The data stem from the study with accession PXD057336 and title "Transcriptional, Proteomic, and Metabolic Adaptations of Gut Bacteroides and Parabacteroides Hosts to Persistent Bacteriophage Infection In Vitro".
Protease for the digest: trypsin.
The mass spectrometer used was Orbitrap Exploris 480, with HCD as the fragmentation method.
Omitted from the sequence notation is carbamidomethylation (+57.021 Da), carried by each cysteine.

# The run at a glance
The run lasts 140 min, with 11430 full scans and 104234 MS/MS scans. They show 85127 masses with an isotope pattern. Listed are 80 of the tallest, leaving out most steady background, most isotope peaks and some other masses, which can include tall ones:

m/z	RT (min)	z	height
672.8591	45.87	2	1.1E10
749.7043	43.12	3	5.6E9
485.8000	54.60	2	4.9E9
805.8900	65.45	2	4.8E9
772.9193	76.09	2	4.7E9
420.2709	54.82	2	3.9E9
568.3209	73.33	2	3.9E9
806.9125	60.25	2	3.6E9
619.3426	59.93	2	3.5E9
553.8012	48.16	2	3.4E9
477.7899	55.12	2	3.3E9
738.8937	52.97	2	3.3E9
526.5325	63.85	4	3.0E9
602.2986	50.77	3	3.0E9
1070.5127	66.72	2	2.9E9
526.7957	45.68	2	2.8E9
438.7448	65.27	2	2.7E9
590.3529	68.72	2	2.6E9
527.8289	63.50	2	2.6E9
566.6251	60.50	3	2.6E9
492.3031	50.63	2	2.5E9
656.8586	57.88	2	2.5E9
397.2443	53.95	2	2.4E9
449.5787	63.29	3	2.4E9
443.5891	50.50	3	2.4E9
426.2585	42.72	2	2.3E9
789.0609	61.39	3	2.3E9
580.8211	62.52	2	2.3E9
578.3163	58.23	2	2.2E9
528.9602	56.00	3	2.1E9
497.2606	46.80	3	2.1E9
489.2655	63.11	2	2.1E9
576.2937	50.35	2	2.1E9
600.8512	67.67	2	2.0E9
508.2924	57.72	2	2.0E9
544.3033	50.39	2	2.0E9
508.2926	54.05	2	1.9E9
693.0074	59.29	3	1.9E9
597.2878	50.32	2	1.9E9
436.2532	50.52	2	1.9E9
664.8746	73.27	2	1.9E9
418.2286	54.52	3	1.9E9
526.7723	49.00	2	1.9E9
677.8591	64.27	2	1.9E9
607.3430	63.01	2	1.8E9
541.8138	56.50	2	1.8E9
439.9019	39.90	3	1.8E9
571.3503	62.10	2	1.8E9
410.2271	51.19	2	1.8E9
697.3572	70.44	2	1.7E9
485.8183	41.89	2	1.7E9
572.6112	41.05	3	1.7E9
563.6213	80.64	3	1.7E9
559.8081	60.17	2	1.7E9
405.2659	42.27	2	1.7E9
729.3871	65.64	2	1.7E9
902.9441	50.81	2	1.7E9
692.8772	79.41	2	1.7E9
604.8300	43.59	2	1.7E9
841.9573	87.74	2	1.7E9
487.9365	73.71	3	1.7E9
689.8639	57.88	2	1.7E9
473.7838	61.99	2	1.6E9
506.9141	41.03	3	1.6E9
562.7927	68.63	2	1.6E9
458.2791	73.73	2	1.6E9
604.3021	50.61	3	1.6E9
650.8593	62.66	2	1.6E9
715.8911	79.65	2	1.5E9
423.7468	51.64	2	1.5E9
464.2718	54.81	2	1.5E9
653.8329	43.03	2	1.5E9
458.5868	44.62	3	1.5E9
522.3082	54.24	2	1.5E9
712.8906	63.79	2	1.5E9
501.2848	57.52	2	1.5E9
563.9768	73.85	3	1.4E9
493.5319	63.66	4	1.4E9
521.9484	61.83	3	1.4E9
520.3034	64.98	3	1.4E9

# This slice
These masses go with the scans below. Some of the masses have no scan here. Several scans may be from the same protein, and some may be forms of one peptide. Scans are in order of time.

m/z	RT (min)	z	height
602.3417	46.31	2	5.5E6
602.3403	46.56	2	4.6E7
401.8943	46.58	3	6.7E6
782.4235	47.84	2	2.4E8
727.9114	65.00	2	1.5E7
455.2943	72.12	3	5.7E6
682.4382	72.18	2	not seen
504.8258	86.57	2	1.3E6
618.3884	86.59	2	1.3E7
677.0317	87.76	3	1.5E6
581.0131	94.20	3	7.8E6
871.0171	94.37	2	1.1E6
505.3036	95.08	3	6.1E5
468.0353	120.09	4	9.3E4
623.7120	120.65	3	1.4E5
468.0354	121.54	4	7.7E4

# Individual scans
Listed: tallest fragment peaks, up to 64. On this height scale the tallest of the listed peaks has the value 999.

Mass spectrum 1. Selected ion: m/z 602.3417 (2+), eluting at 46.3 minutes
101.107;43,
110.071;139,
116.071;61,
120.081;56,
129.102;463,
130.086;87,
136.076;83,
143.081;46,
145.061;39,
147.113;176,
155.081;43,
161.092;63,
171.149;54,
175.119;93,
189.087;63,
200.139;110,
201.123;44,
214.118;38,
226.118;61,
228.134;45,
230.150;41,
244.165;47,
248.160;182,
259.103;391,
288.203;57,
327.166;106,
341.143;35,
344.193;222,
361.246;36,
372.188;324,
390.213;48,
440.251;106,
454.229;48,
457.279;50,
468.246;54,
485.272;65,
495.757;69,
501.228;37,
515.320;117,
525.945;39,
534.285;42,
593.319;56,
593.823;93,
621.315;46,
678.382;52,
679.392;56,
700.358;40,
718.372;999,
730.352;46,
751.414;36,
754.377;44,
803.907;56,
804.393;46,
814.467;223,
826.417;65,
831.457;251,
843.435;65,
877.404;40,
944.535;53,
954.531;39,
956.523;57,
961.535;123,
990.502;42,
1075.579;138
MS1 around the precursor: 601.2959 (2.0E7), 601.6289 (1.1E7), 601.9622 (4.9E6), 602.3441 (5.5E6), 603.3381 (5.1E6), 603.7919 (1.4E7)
Top hit: KNFPNEIITK
Assignment confidence: 0.99
Fragment assignments:
* 101.107 = a1
* 120.081 = immonium F
* 129.102 = y1-H2O
* 130.086 = y1-NH3
* 147.113 = y1
* 226.118 = b2-NH3
* 230.150 = y2-H2O
* 248.160 = y2
* 341.143 = int(PNE)
* 361.246 = y3
* 390.213 = b3
* 454.229 = int(PNEI)
* 593.823 = p-NH3^2
* 730.352 = b6
* 814.467 = y7
* 826.417 = b7-NH3
* 843.435 = b7
* 956.523 = b8
* 961.535 = y8
* 1075.579 = y9

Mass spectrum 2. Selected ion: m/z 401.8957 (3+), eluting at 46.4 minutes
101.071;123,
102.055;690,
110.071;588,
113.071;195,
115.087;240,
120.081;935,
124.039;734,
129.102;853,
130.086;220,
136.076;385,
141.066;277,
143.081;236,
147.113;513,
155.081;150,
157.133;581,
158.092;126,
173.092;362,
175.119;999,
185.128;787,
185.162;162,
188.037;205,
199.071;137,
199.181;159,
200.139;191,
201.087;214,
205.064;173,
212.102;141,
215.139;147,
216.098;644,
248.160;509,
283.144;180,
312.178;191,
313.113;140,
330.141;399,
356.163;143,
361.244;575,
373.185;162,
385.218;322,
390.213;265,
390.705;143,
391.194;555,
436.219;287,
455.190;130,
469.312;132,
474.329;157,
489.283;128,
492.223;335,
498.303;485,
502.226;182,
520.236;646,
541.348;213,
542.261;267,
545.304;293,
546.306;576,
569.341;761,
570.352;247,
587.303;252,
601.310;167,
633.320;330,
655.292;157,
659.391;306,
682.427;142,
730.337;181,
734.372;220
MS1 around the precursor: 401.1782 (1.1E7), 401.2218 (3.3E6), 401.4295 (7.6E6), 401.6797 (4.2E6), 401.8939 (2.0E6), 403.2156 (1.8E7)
The same neutral mass as scan 1, at another charge and at about the same time. The peaks in common include that scan's b3, y1, y2 and y3.
Top hit: KNFPNEIITK
Assignment confidence: 0.99
Fragment assignments:
* 102.055 = immonium E
* 113.071 = b2-H2O^2
* 120.081 = immonium F
* 129.102 = y1-H2O
* 130.086 = y1-NH3
* 147.113 = y1
* 248.160 = y2
* 361.244 = y3
* 373.185 = b3-NH3
* 390.213 = b3
* 474.329 = y4
* 601.310 = b5

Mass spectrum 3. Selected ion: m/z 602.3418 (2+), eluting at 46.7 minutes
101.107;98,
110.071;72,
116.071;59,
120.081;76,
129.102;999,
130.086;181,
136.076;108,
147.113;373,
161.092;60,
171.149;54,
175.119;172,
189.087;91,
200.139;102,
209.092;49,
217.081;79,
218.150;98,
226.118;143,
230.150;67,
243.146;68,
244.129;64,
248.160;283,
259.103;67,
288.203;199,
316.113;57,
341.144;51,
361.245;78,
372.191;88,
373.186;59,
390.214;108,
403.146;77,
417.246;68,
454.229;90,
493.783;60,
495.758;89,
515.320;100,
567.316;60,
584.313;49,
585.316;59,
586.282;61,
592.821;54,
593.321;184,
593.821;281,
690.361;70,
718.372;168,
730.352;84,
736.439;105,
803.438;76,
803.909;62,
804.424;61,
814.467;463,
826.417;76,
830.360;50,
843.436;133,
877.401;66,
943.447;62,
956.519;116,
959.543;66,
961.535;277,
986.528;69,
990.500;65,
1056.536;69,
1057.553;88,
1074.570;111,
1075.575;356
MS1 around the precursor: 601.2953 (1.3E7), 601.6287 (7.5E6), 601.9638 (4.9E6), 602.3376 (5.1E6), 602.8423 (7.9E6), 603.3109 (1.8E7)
Same precursor as scan 1 and at about the same time. The peaks in common include scan 1's b7, b8, y1, y2, y3, y7, y8 and y9.
Top hit: KNFPNEIITK
Assignment confidence: 0.99
Fragment assignments:
* 101.107 = a1
* 120.081 = immonium F
* 129.102 = y1-H2O
* 130.086 = y1-NH3
* 147.113 = y1
* 226.118 = b2-NH3
* 230.150 = y2-H2O
* 243.146 = b2
* 248.160 = y2
* 341.144 = int(PNE)
* 361.245 = y3
* 373.186 = b3-NH3
* 390.214 = b3
* 454.229 = int(PNEI)
* 567.316 = int(PNEII)
* 593.821 = p-NH3^2
* 730.352 = b6
* 814.467 = y7
* 843.436 = b7
* 956.519 = b8
* 961.535 = y8
* 1075.575 = y9

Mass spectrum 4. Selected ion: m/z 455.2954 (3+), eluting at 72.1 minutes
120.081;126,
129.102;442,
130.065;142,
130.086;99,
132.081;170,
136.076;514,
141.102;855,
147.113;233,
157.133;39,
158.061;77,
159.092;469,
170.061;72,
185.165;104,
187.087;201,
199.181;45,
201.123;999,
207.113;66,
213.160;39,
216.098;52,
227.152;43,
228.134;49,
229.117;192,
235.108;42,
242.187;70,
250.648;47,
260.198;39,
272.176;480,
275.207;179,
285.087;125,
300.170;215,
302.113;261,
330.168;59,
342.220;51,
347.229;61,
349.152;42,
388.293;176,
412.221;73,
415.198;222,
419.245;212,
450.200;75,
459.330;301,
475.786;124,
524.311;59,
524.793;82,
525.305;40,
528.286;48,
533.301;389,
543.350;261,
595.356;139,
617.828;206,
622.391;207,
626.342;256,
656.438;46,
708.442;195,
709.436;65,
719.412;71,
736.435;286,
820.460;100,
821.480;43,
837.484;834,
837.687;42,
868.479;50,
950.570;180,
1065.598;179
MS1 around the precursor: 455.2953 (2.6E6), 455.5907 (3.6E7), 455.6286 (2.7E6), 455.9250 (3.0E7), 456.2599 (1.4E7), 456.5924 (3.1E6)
Top hit: KGAVPAALIPVSIK
Assignment confidence: 0.90
Fragment assignments:
* 120.081 = b3-H2O^2
* 129.102 = y1-H2O
* 130.086 = y1-NH3
* 147.113 = y1
* 242.187 = y2-H2O
* 260.198 = y2
* 272.176 = y5^2
* 347.229 = y3
* 524.311 = b6
* 543.350 = y5
* 595.356 = b7
* 656.438 = y6
* 708.442 = b8
Likely co-fragmented peptide: LWDITNYALKK, 3+, precursor 455.59. Ions: y2 275.207, b2 300.170, y3 388.293, b3 415.198, y4 459.330, y5 622.391, y6 736.435, y7 837.484, y8 950.570, y9 1065.598

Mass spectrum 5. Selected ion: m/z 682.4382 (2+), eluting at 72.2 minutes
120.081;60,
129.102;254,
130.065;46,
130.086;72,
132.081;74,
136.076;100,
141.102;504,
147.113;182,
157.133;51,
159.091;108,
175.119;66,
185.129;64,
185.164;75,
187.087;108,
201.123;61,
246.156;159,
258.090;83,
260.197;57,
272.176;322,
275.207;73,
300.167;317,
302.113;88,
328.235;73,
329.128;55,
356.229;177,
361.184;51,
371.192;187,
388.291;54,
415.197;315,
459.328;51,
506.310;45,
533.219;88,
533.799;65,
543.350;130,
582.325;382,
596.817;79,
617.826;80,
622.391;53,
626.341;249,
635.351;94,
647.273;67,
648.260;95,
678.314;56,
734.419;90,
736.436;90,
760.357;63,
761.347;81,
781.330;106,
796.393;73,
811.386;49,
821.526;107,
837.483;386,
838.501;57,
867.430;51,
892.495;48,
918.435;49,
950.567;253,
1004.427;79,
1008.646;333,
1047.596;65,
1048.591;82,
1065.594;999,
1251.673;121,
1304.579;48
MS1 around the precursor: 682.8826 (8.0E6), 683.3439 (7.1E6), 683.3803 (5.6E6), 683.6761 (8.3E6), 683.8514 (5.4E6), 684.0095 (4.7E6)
Same neutral mass as scan 4, in a different charge state and at about the same time. Recurring here: that scan's y1, y2 and y5.
Top hit: KGAVPAALIPVSIK
Assignment confidence: 0.90
Fragment assignments:
* 129.102 = y1-H2O
* 130.086 = y1-NH3
* 147.113 = y1
* 260.197 = y2
* 328.235 = a4
* 356.229 = b4
* 506.310 = b6-H2O
* 543.350 = y5
* 821.526 = b9
* 1008.646 = y10
Likely co-fragmented peptide: LWDITNYALKK, 2+, precursor 682.88. Ions: y2 275.207, y3 388.291, b3 415.197, y4 459.328, y5 622.391, y6 736.436, y7 837.483, y8 950.567, y9 1065.594, y10 1251.673

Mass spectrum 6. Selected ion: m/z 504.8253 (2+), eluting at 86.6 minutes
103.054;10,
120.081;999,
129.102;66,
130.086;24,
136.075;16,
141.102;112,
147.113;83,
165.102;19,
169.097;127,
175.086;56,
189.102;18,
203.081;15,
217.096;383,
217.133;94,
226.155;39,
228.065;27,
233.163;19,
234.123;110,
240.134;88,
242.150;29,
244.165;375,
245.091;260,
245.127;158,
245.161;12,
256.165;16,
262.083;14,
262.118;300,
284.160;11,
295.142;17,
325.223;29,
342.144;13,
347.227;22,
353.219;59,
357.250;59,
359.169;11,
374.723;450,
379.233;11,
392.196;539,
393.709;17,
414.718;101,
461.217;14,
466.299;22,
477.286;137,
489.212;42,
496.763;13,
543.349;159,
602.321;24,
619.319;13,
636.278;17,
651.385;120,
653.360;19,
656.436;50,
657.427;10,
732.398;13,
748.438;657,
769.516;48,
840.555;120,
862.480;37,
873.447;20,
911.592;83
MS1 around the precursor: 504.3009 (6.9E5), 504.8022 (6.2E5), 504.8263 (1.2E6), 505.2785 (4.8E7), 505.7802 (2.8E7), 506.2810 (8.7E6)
Against scan 5, this peptide measures about 355.23 Da lighter. Shared peaks include scan 5's y1 and y5. Moved by the same mass: that scan's b9 to 466.299 (b5 here).
Top hit: PAALIPVSIK
Assignment confidence: 0.99
Fragment assignments:
* 129.102 = y1-H2O
* 130.086 = y1-NH3
* 141.102 = a2
* 147.113 = y1
* 169.097 = b2
* 240.134 = b3
* 325.223 = a4
* 347.227 = y3
* 353.219 = b4
* 466.299 = b5
* 543.349 = y5
* 656.436 = y6
* 769.516 = y7
* 840.555 = y8
* 911.592 = y9

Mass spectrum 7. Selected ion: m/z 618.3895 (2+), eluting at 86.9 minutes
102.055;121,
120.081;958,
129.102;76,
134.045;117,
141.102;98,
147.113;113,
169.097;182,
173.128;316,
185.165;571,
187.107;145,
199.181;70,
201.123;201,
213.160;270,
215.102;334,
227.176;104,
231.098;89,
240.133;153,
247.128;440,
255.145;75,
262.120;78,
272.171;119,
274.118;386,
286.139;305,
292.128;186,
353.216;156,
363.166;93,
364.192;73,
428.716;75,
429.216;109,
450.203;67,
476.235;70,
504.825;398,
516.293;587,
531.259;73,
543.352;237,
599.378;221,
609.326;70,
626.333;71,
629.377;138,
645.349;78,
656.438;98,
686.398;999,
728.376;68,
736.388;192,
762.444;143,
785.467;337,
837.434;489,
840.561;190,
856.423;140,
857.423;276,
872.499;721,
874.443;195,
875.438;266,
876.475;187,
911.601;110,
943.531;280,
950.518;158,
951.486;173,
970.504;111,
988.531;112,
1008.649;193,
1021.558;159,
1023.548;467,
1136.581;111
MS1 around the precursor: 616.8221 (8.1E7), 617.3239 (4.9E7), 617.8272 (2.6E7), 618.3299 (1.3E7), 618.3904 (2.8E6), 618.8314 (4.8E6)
Compared with scan 5, this peptide measures about 128.10 Da lighter. Recurring here: scan 5's y1, y5 and y10.
Top hit: GAVPAALIPVSIK
Assignment confidence: 0.90
Fragment assignments:
* 129.102 = y1-H2O
* 147.113 = y1
* 504.825 = y10^2
* 543.352 = y5
* 656.438 = y6
* 840.561 = y8
* 911.601 = y9
* 1008.649 = y10

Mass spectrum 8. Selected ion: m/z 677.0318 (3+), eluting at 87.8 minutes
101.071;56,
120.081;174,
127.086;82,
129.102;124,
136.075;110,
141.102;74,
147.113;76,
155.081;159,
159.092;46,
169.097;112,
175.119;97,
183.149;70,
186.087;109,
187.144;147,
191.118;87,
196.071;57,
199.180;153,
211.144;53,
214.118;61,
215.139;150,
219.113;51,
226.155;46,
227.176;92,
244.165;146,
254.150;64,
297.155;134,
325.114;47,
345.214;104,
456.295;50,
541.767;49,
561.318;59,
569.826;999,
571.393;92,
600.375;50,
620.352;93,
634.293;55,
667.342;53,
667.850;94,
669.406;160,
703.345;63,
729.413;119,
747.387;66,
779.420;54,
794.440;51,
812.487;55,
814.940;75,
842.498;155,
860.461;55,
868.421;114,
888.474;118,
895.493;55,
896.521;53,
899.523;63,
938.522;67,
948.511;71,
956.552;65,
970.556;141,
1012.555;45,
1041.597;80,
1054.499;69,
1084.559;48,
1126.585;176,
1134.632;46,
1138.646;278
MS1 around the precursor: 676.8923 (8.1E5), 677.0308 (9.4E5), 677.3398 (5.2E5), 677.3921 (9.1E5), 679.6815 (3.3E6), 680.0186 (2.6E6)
Top hit: GPVFANFVLADEINRAPAK
Assignment confidence: 0.85
Alternatives: GPVFANFVLADEINRAAPK 0.05
Two adjacent residues could be the other way round.
Fragment assignments (top candidate):
* 120.081 = immonium F
* 127.086 = a2
* 129.102 = y1-H2O
* 147.113 = y1
* 155.081 = b2
* 226.155 = a3
* 254.150 = b3
* 779.420 = y14^2
* 814.940 = y15^2
* 888.474 = y16^2
Likely co-fragmented peptide: ITPAQLEAAITPK, 2+, precursor 676.89. Ions: b2 215.139, y2 244.165, y3 345.214, y6 600.375, y7 729.413, y8 842.498, b9 895.493, y9 970.556, y10 1041.597, y11 1138.646

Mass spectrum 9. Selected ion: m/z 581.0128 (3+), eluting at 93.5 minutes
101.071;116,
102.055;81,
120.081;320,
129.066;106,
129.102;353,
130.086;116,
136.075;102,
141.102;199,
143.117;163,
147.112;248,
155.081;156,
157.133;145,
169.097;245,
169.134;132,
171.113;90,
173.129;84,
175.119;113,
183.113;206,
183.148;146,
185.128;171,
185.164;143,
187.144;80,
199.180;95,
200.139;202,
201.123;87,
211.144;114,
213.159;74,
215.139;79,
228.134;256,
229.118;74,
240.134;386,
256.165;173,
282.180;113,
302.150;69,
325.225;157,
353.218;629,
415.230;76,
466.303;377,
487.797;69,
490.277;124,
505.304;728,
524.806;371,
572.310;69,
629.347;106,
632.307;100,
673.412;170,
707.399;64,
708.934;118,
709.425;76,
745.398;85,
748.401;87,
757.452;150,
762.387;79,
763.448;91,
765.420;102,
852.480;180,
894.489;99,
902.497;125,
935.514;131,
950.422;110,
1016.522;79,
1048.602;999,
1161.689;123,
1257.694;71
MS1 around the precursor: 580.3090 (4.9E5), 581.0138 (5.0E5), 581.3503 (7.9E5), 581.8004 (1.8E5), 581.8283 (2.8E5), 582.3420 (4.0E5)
Compared with scan 7, the neutral mass is about 505.25 Da heavier. The peaks in common include that scan's y1. Moved by the same mass, divided by the ion's charge: scan 7's y5 to 1048.602 (y9 here), y6 to 1161.689 (y10 here), y10^2 to 757.452 (y14^2 here).
Top hit: GAVPAALIPVSIKDYVK
Assignment confidence: 0.99
Fragment assignments:
* 101.071 = a2
* 129.066 = b2
* 129.102 = y1-H2O
* 130.086 = y1-NH3
* 136.075 = immonium Y
* 147.112 = y1
* 200.139 = a3
* 228.134 = b3
* 240.134 = int(PAA)
* 256.165 = int(AAL)
* 353.218 = int(PAAL)
* 466.303 = int(PAALI)
* 505.304 = y14^3
* 524.806 = y9^2
* 673.412 = y12^2
* 708.934 = y13^2
* 757.452 = y14^2
* 852.480 = y7
* 1048.602 = y9
* 1161.689 = y10

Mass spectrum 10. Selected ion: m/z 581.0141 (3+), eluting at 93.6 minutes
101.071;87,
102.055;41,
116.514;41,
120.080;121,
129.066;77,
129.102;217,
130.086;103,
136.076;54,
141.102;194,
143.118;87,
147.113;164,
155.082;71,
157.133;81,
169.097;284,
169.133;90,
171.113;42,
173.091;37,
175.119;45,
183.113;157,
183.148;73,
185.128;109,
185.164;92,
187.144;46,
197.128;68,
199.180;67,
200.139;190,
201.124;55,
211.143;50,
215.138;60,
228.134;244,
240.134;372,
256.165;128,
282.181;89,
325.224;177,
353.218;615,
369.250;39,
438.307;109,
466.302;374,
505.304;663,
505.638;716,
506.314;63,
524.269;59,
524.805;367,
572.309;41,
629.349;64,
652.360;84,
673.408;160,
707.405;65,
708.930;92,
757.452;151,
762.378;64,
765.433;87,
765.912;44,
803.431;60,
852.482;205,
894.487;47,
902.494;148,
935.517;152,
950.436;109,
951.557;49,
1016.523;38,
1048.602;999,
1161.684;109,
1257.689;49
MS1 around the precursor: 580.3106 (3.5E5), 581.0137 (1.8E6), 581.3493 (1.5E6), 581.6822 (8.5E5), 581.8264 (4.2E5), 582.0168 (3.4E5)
Same precursor as scan 9 and at about the same time. The peaks in common include that scan's y7, y9, y9^2, y10, y12^2, y13^2, y14^2 and y14^3.
Top hit: GAVPAALIPVSIKDYVK
Assignment confidence: 0.99
Fragment assignments:
* 101.071 = a2
* 129.066 = b2
* 129.102 = y1-H2O
* 130.086 = y1-NH3
* 136.076 = immonium Y
* 147.113 = y1
* 200.139 = a3
* 228.134 = b3
* 240.134 = int(PAA)
* 256.165 = int(AAL)
* 353.218 = int(PAAL)
* 369.250 = int(AALI)
* 466.302 = int(PAALI)
* 505.304 = y14^3
* 505.638 = y14^3+i
* 524.269 = y4
* 524.805 = y9^2
* 652.360 = y5
* 673.408 = y12^2
* 708.930 = y13^2
* 757.452 = y14^2
* 852.482 = y7
* 951.557 = y8
* 1048.602 = y9
* 1161.684 = y10

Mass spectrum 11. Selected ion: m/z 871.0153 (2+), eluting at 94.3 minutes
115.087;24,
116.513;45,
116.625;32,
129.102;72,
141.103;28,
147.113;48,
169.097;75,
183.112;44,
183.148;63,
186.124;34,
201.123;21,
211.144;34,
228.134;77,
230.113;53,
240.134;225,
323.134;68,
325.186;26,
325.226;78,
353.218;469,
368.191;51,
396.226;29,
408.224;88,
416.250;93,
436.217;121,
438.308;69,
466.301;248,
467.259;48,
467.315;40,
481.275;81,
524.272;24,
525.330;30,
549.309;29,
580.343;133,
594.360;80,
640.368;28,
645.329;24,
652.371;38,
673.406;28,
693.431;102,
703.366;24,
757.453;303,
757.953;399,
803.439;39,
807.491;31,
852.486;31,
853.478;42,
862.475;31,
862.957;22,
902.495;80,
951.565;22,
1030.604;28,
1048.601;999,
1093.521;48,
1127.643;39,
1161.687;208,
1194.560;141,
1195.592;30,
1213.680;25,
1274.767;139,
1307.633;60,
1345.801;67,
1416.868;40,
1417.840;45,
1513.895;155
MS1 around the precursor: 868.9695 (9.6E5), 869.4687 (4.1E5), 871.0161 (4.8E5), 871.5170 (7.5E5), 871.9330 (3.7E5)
The same neutral mass as scan 9, at another charge. Recurring here: that scan's b3, y1, y7, y9, y10, y12^2 and y14^2.
Top hit: GAVPAALIPVSIKDYVK
Assignment confidence: 0.99
Fragment assignments:
* 129.102 = y1-H2O
* 141.103 = int(PA-CO)
* 147.113 = y1
* 169.097 = int(PA)
* 183.112 = int(SI-H2O)
* 183.148 = int(IP-CO)
* 201.123 = int(SI)
* 211.144 = int(IP)
* 228.134 = b3
* 240.134 = int(PAA)
* 325.186 = b4
* 353.218 = int(PAAL)
* 396.226 = b5
* 466.301 = int(PAALI)
* 467.259 = b6
* 524.272 = y4
* 580.343 = b7
* 640.368 = int(PVSIKD)
* 652.371 = y5
* 673.406 = y12^2
* 693.431 = b8
* 757.453 = y14^2
* 757.953 = y14^2+i
* 852.486 = y7
* 951.565 = y8
* 1030.604 = y9-H2O
* 1048.601 = y9
* 1161.687 = y10
* 1274.767 = y11
* 1345.801 = y12
* 1416.868 = y13
* 1513.895 = y14

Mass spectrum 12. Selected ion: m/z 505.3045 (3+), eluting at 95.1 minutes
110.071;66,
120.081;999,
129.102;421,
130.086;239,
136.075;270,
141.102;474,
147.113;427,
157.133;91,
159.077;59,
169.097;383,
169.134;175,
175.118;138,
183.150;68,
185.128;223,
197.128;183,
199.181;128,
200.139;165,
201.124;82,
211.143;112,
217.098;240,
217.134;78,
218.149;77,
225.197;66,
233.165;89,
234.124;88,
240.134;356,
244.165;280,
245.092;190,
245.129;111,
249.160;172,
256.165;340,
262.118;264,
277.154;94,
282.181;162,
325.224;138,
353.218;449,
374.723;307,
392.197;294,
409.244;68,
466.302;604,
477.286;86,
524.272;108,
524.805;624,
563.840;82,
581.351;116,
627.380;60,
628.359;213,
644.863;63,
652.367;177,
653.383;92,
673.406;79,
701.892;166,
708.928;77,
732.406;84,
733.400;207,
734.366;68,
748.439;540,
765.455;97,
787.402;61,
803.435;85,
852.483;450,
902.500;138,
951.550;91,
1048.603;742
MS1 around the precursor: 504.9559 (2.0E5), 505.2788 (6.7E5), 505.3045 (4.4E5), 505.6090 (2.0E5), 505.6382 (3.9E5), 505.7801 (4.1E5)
Against scan 11, the neutral mass is about 227.12 Da lighter. Shared peaks include scan 11's y1, y4, y5, y7, y8, y9 and y12^2. Shifted by that mass: that scan's b5 to 169.097 (b2 here), b6 to 240.134 (b3 here), b7 to 353.218 (b4 here), b8 to 466.302 (b5 here).
Top hit: PAALIPVSIKDYVK
Assignment confidence: 0.99
Fragment assignments:
* 129.102 = y1-H2O
* 130.086 = y1-NH3
* 136.075 = immonium Y
* 141.102 = a2
* 147.113 = y1
* 157.133 = int(AL-CO)
* 169.097 = b2
* 169.134 = int(PV-CO)
* 183.150 = int(IP-CO)
* 185.128 = int(AL)
* 197.128 = int(PV)
* 201.124 = int(SI)
* 211.143 = int(IP)
* 240.134 = b3
* 256.165 = int(AAL)
* 325.224 = a4
* 353.218 = b4
* 409.244 = y3
* 466.302 = b5
* 524.272 = y4
* 524.805 = y9^2
* 581.351 = y10^2
* 652.367 = y5
* 673.406 = y12^2
* 708.928 = y13^2
* 765.455 = y6
* 852.483 = y7
* 951.550 = y8
* 1048.603 = y9

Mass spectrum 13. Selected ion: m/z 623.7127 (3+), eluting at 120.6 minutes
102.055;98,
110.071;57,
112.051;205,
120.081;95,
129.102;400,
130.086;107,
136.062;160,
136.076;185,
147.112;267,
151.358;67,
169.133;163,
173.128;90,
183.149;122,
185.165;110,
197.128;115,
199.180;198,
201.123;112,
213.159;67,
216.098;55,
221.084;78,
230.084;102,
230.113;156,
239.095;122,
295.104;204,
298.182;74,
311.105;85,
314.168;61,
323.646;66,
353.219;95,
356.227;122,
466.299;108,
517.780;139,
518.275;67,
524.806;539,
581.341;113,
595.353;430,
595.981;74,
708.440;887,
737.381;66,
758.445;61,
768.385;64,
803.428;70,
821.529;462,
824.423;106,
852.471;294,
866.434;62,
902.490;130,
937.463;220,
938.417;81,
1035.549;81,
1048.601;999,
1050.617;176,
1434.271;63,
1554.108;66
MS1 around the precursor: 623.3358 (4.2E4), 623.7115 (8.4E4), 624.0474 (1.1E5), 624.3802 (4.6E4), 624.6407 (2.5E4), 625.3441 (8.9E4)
Relative to scan 10, the neutral mass is about 128.10 Da heavier. Shared peaks include scan 10's y1, y7, y9 and y9^2. Moved by the same mass: scan 10's b3 to 356.227 (b4 here).
Top hit: KGAVPAALIPVSIKDYVK
Assignment confidence: 0.90
Fragment assignments:
* 120.081 = b3-H2O^2
* 129.102 = y1-H2O
* 130.086 = y1-NH3
* 136.076 = immonium Y
* 147.112 = y1
* 169.133 = int(VP-CO)
* 173.128 = int(SI-CO)
* 197.128 = int(VP)
* 201.123 = int(SI)
* 298.182 = b7^2
* 353.219 = int(PAAL)
* 356.227 = b4
* 466.299 = int(PAALI)
* 524.806 = y9^2
* 581.341 = y10^2
* 595.353 = b7
* 708.440 = b8
* 821.529 = b9
* 852.471 = y7
* 1048.601 = y9

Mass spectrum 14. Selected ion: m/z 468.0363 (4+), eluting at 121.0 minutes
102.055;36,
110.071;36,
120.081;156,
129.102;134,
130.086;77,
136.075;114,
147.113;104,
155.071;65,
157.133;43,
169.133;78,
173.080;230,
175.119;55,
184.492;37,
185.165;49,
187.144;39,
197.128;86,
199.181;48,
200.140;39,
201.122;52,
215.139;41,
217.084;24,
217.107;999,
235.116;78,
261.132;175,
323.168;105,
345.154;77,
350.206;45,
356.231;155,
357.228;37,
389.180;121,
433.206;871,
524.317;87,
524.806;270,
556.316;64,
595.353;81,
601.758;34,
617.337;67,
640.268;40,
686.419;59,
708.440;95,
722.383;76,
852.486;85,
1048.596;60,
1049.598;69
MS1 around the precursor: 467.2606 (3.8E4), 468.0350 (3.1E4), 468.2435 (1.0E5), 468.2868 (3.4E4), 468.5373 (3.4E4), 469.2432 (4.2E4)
The same neutral mass as scan 13, at another charge and at about the same time. Shared peaks include that scan's b4, b7, b8, y1, y7, y9 and y9^2.
Top hit: KGAVPAALIPVSIKDYVK
Assignment confidence: 0.90
Fragment assignments:
* 120.081 = b3-H2O^2
* 129.102 = y1-H2O
* 130.086 = y1-NH3
* 136.075 = immonium Y
* 147.113 = y1
* 350.206 = y9^3
* 356.231 = b4
* 524.317 = b6
* 524.806 = y9^2
* 595.353 = b7
* 708.440 = b8
* 852.486 = y7
* 1048.596 = y9
* 1049.598 = y9+i

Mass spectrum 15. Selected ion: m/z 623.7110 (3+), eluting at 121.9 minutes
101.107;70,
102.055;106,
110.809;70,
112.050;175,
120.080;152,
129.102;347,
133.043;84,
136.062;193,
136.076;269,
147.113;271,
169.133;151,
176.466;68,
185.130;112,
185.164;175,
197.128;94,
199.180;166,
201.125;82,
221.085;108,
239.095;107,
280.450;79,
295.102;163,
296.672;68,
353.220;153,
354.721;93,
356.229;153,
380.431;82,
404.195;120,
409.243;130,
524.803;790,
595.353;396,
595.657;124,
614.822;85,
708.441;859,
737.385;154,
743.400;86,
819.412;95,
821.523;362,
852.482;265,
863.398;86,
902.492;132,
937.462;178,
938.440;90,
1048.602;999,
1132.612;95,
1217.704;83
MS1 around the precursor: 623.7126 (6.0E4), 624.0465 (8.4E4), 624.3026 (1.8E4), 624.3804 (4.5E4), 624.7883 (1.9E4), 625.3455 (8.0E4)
Same neutral mass as scan 14, in a different charge state. Recurring here: that scan's b4, b7, b8, y1, y7, y9 and y9^2.
Top hit: KGAVPAALIPVSIKDYVK
Assignment confidence: 0.90
Fragment assignments:
* 101.107 = a1
* 120.080 = b3-H2O^2
* 129.102 = y1-H2O
* 136.076 = immonium Y
* 147.113 = y1
* 169.133 = int(VP-CO)
* 185.130 = int(AL)
* 197.128 = int(VP)
* 201.125 = int(SI)
* 353.220 = int(PAAL)
* 354.721 = b8^2
* 356.229 = b4
* 409.243 = y3
* 524.803 = y9^2
* 595.353 = b7
* 708.441 = b8
* 821.523 = b9
* 852.482 = y7
* 1048.602 = y9

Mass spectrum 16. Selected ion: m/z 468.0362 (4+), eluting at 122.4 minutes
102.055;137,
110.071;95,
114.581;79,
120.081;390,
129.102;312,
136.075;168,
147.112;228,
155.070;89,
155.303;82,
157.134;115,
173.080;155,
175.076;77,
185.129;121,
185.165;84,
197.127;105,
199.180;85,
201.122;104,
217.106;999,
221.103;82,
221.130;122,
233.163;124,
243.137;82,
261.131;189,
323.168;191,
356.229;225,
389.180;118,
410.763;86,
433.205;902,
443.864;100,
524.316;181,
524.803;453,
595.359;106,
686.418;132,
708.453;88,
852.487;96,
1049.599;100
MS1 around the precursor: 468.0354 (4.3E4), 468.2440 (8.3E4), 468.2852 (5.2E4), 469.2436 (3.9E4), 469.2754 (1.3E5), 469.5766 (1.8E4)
Same precursor as scan 14. Recurring here: scan 14's b4, b6, b7, b8, y1, y7 and y9^2.
Top hit: KGAVPAALIPVSIKDYVK
Assignment confidence: 0.90
Fragment assignments:
* 120.081 = b3-H2O^2
* 129.102 = y1-H2O
* 136.075 = immonium Y
* 147.112 = y1
* 356.229 = b4
* 524.316 = b6
* 524.803 = y9^2
* 595.359 = b7
* 708.453 = b8
* 852.487 = y7

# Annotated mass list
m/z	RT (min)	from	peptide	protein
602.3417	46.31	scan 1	KNFPNEIITK	Putative beta-lactamase-inhibitor-like PepSY-like domain-containing protein (A0A412PG18)
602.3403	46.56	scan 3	KNFPNEIITK	Putative beta-lactamase-inhibitor-like PepSY-like domain-containing protein (A0A412PG18)
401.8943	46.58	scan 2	KNFPNEIITK	Putative beta-lactamase-inhibitor-like PepSY-like domain-containing protein (A0A412PG18)
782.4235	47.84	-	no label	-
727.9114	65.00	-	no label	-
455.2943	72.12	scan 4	KGAVPAALIPVSIK	Putative beta-lactamase-inhibitor-like PepSY-like domain-containing protein (A0A412PG18)
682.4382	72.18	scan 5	KGAVPAALIPVSIK	Putative beta-lactamase-inhibitor-like PepSY-like domain-containing protein (A0A412PG18)
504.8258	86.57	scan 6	PAALIPVSIK	Putative beta-lactamase-inhibitor-like PepSY-like domain-containing protein (A0A412PG18)
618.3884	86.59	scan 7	GAVPAALIPVSIK	Putative beta-lactamase-inhibitor-like PepSY-like domain-containing protein (A0A412PG18)
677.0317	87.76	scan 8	GPVFANFVLADEINRAPAK	ATPase (A0A3E4L0T1)
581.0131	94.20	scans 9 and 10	GAVPAALIPVSIKDYVK	Putative beta-lactamase-inhibitor-like PepSY-like domain-containing protein (A0A412PG18)
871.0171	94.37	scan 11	GAVPAALIPVSIKDYVK	Putative beta-lactamase-inhibitor-like PepSY-like domain-containing protein (A0A412PG18)
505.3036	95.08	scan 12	PAALIPVSIKDYVK	Putative beta-lactamase-inhibitor-like PepSY-like domain-containing protein (A0A412PG18)
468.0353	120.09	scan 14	KGAVPAALIPVSIKDYVK	Putative beta-lactamase-inhibitor-like PepSY-like domain-containing protein (A0A412PG18)
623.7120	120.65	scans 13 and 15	KGAVPAALIPVSIKDYVK	Putative beta-lactamase-inhibitor-like PepSY-like domain-containing protein (A0A412PG18)
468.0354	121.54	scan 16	KGAVPAALIPVSIKDYVK	Putative beta-lactamase-inhibitor-like PepSY-like domain-containing protein (A0A412PG18)

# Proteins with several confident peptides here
- Scans 1, 2, 3, 4, 5, 6, 7, 9, 10, 11, 12, 13, 14, 15 and 16: 7 peptides of Putative beta-lactamase-inhibitor-like PepSY-like domain-containing protein (DW712_03975, A0A412PG18, Bacteroides intestinalis). These scans cover residues 87-114 of its 145 residues.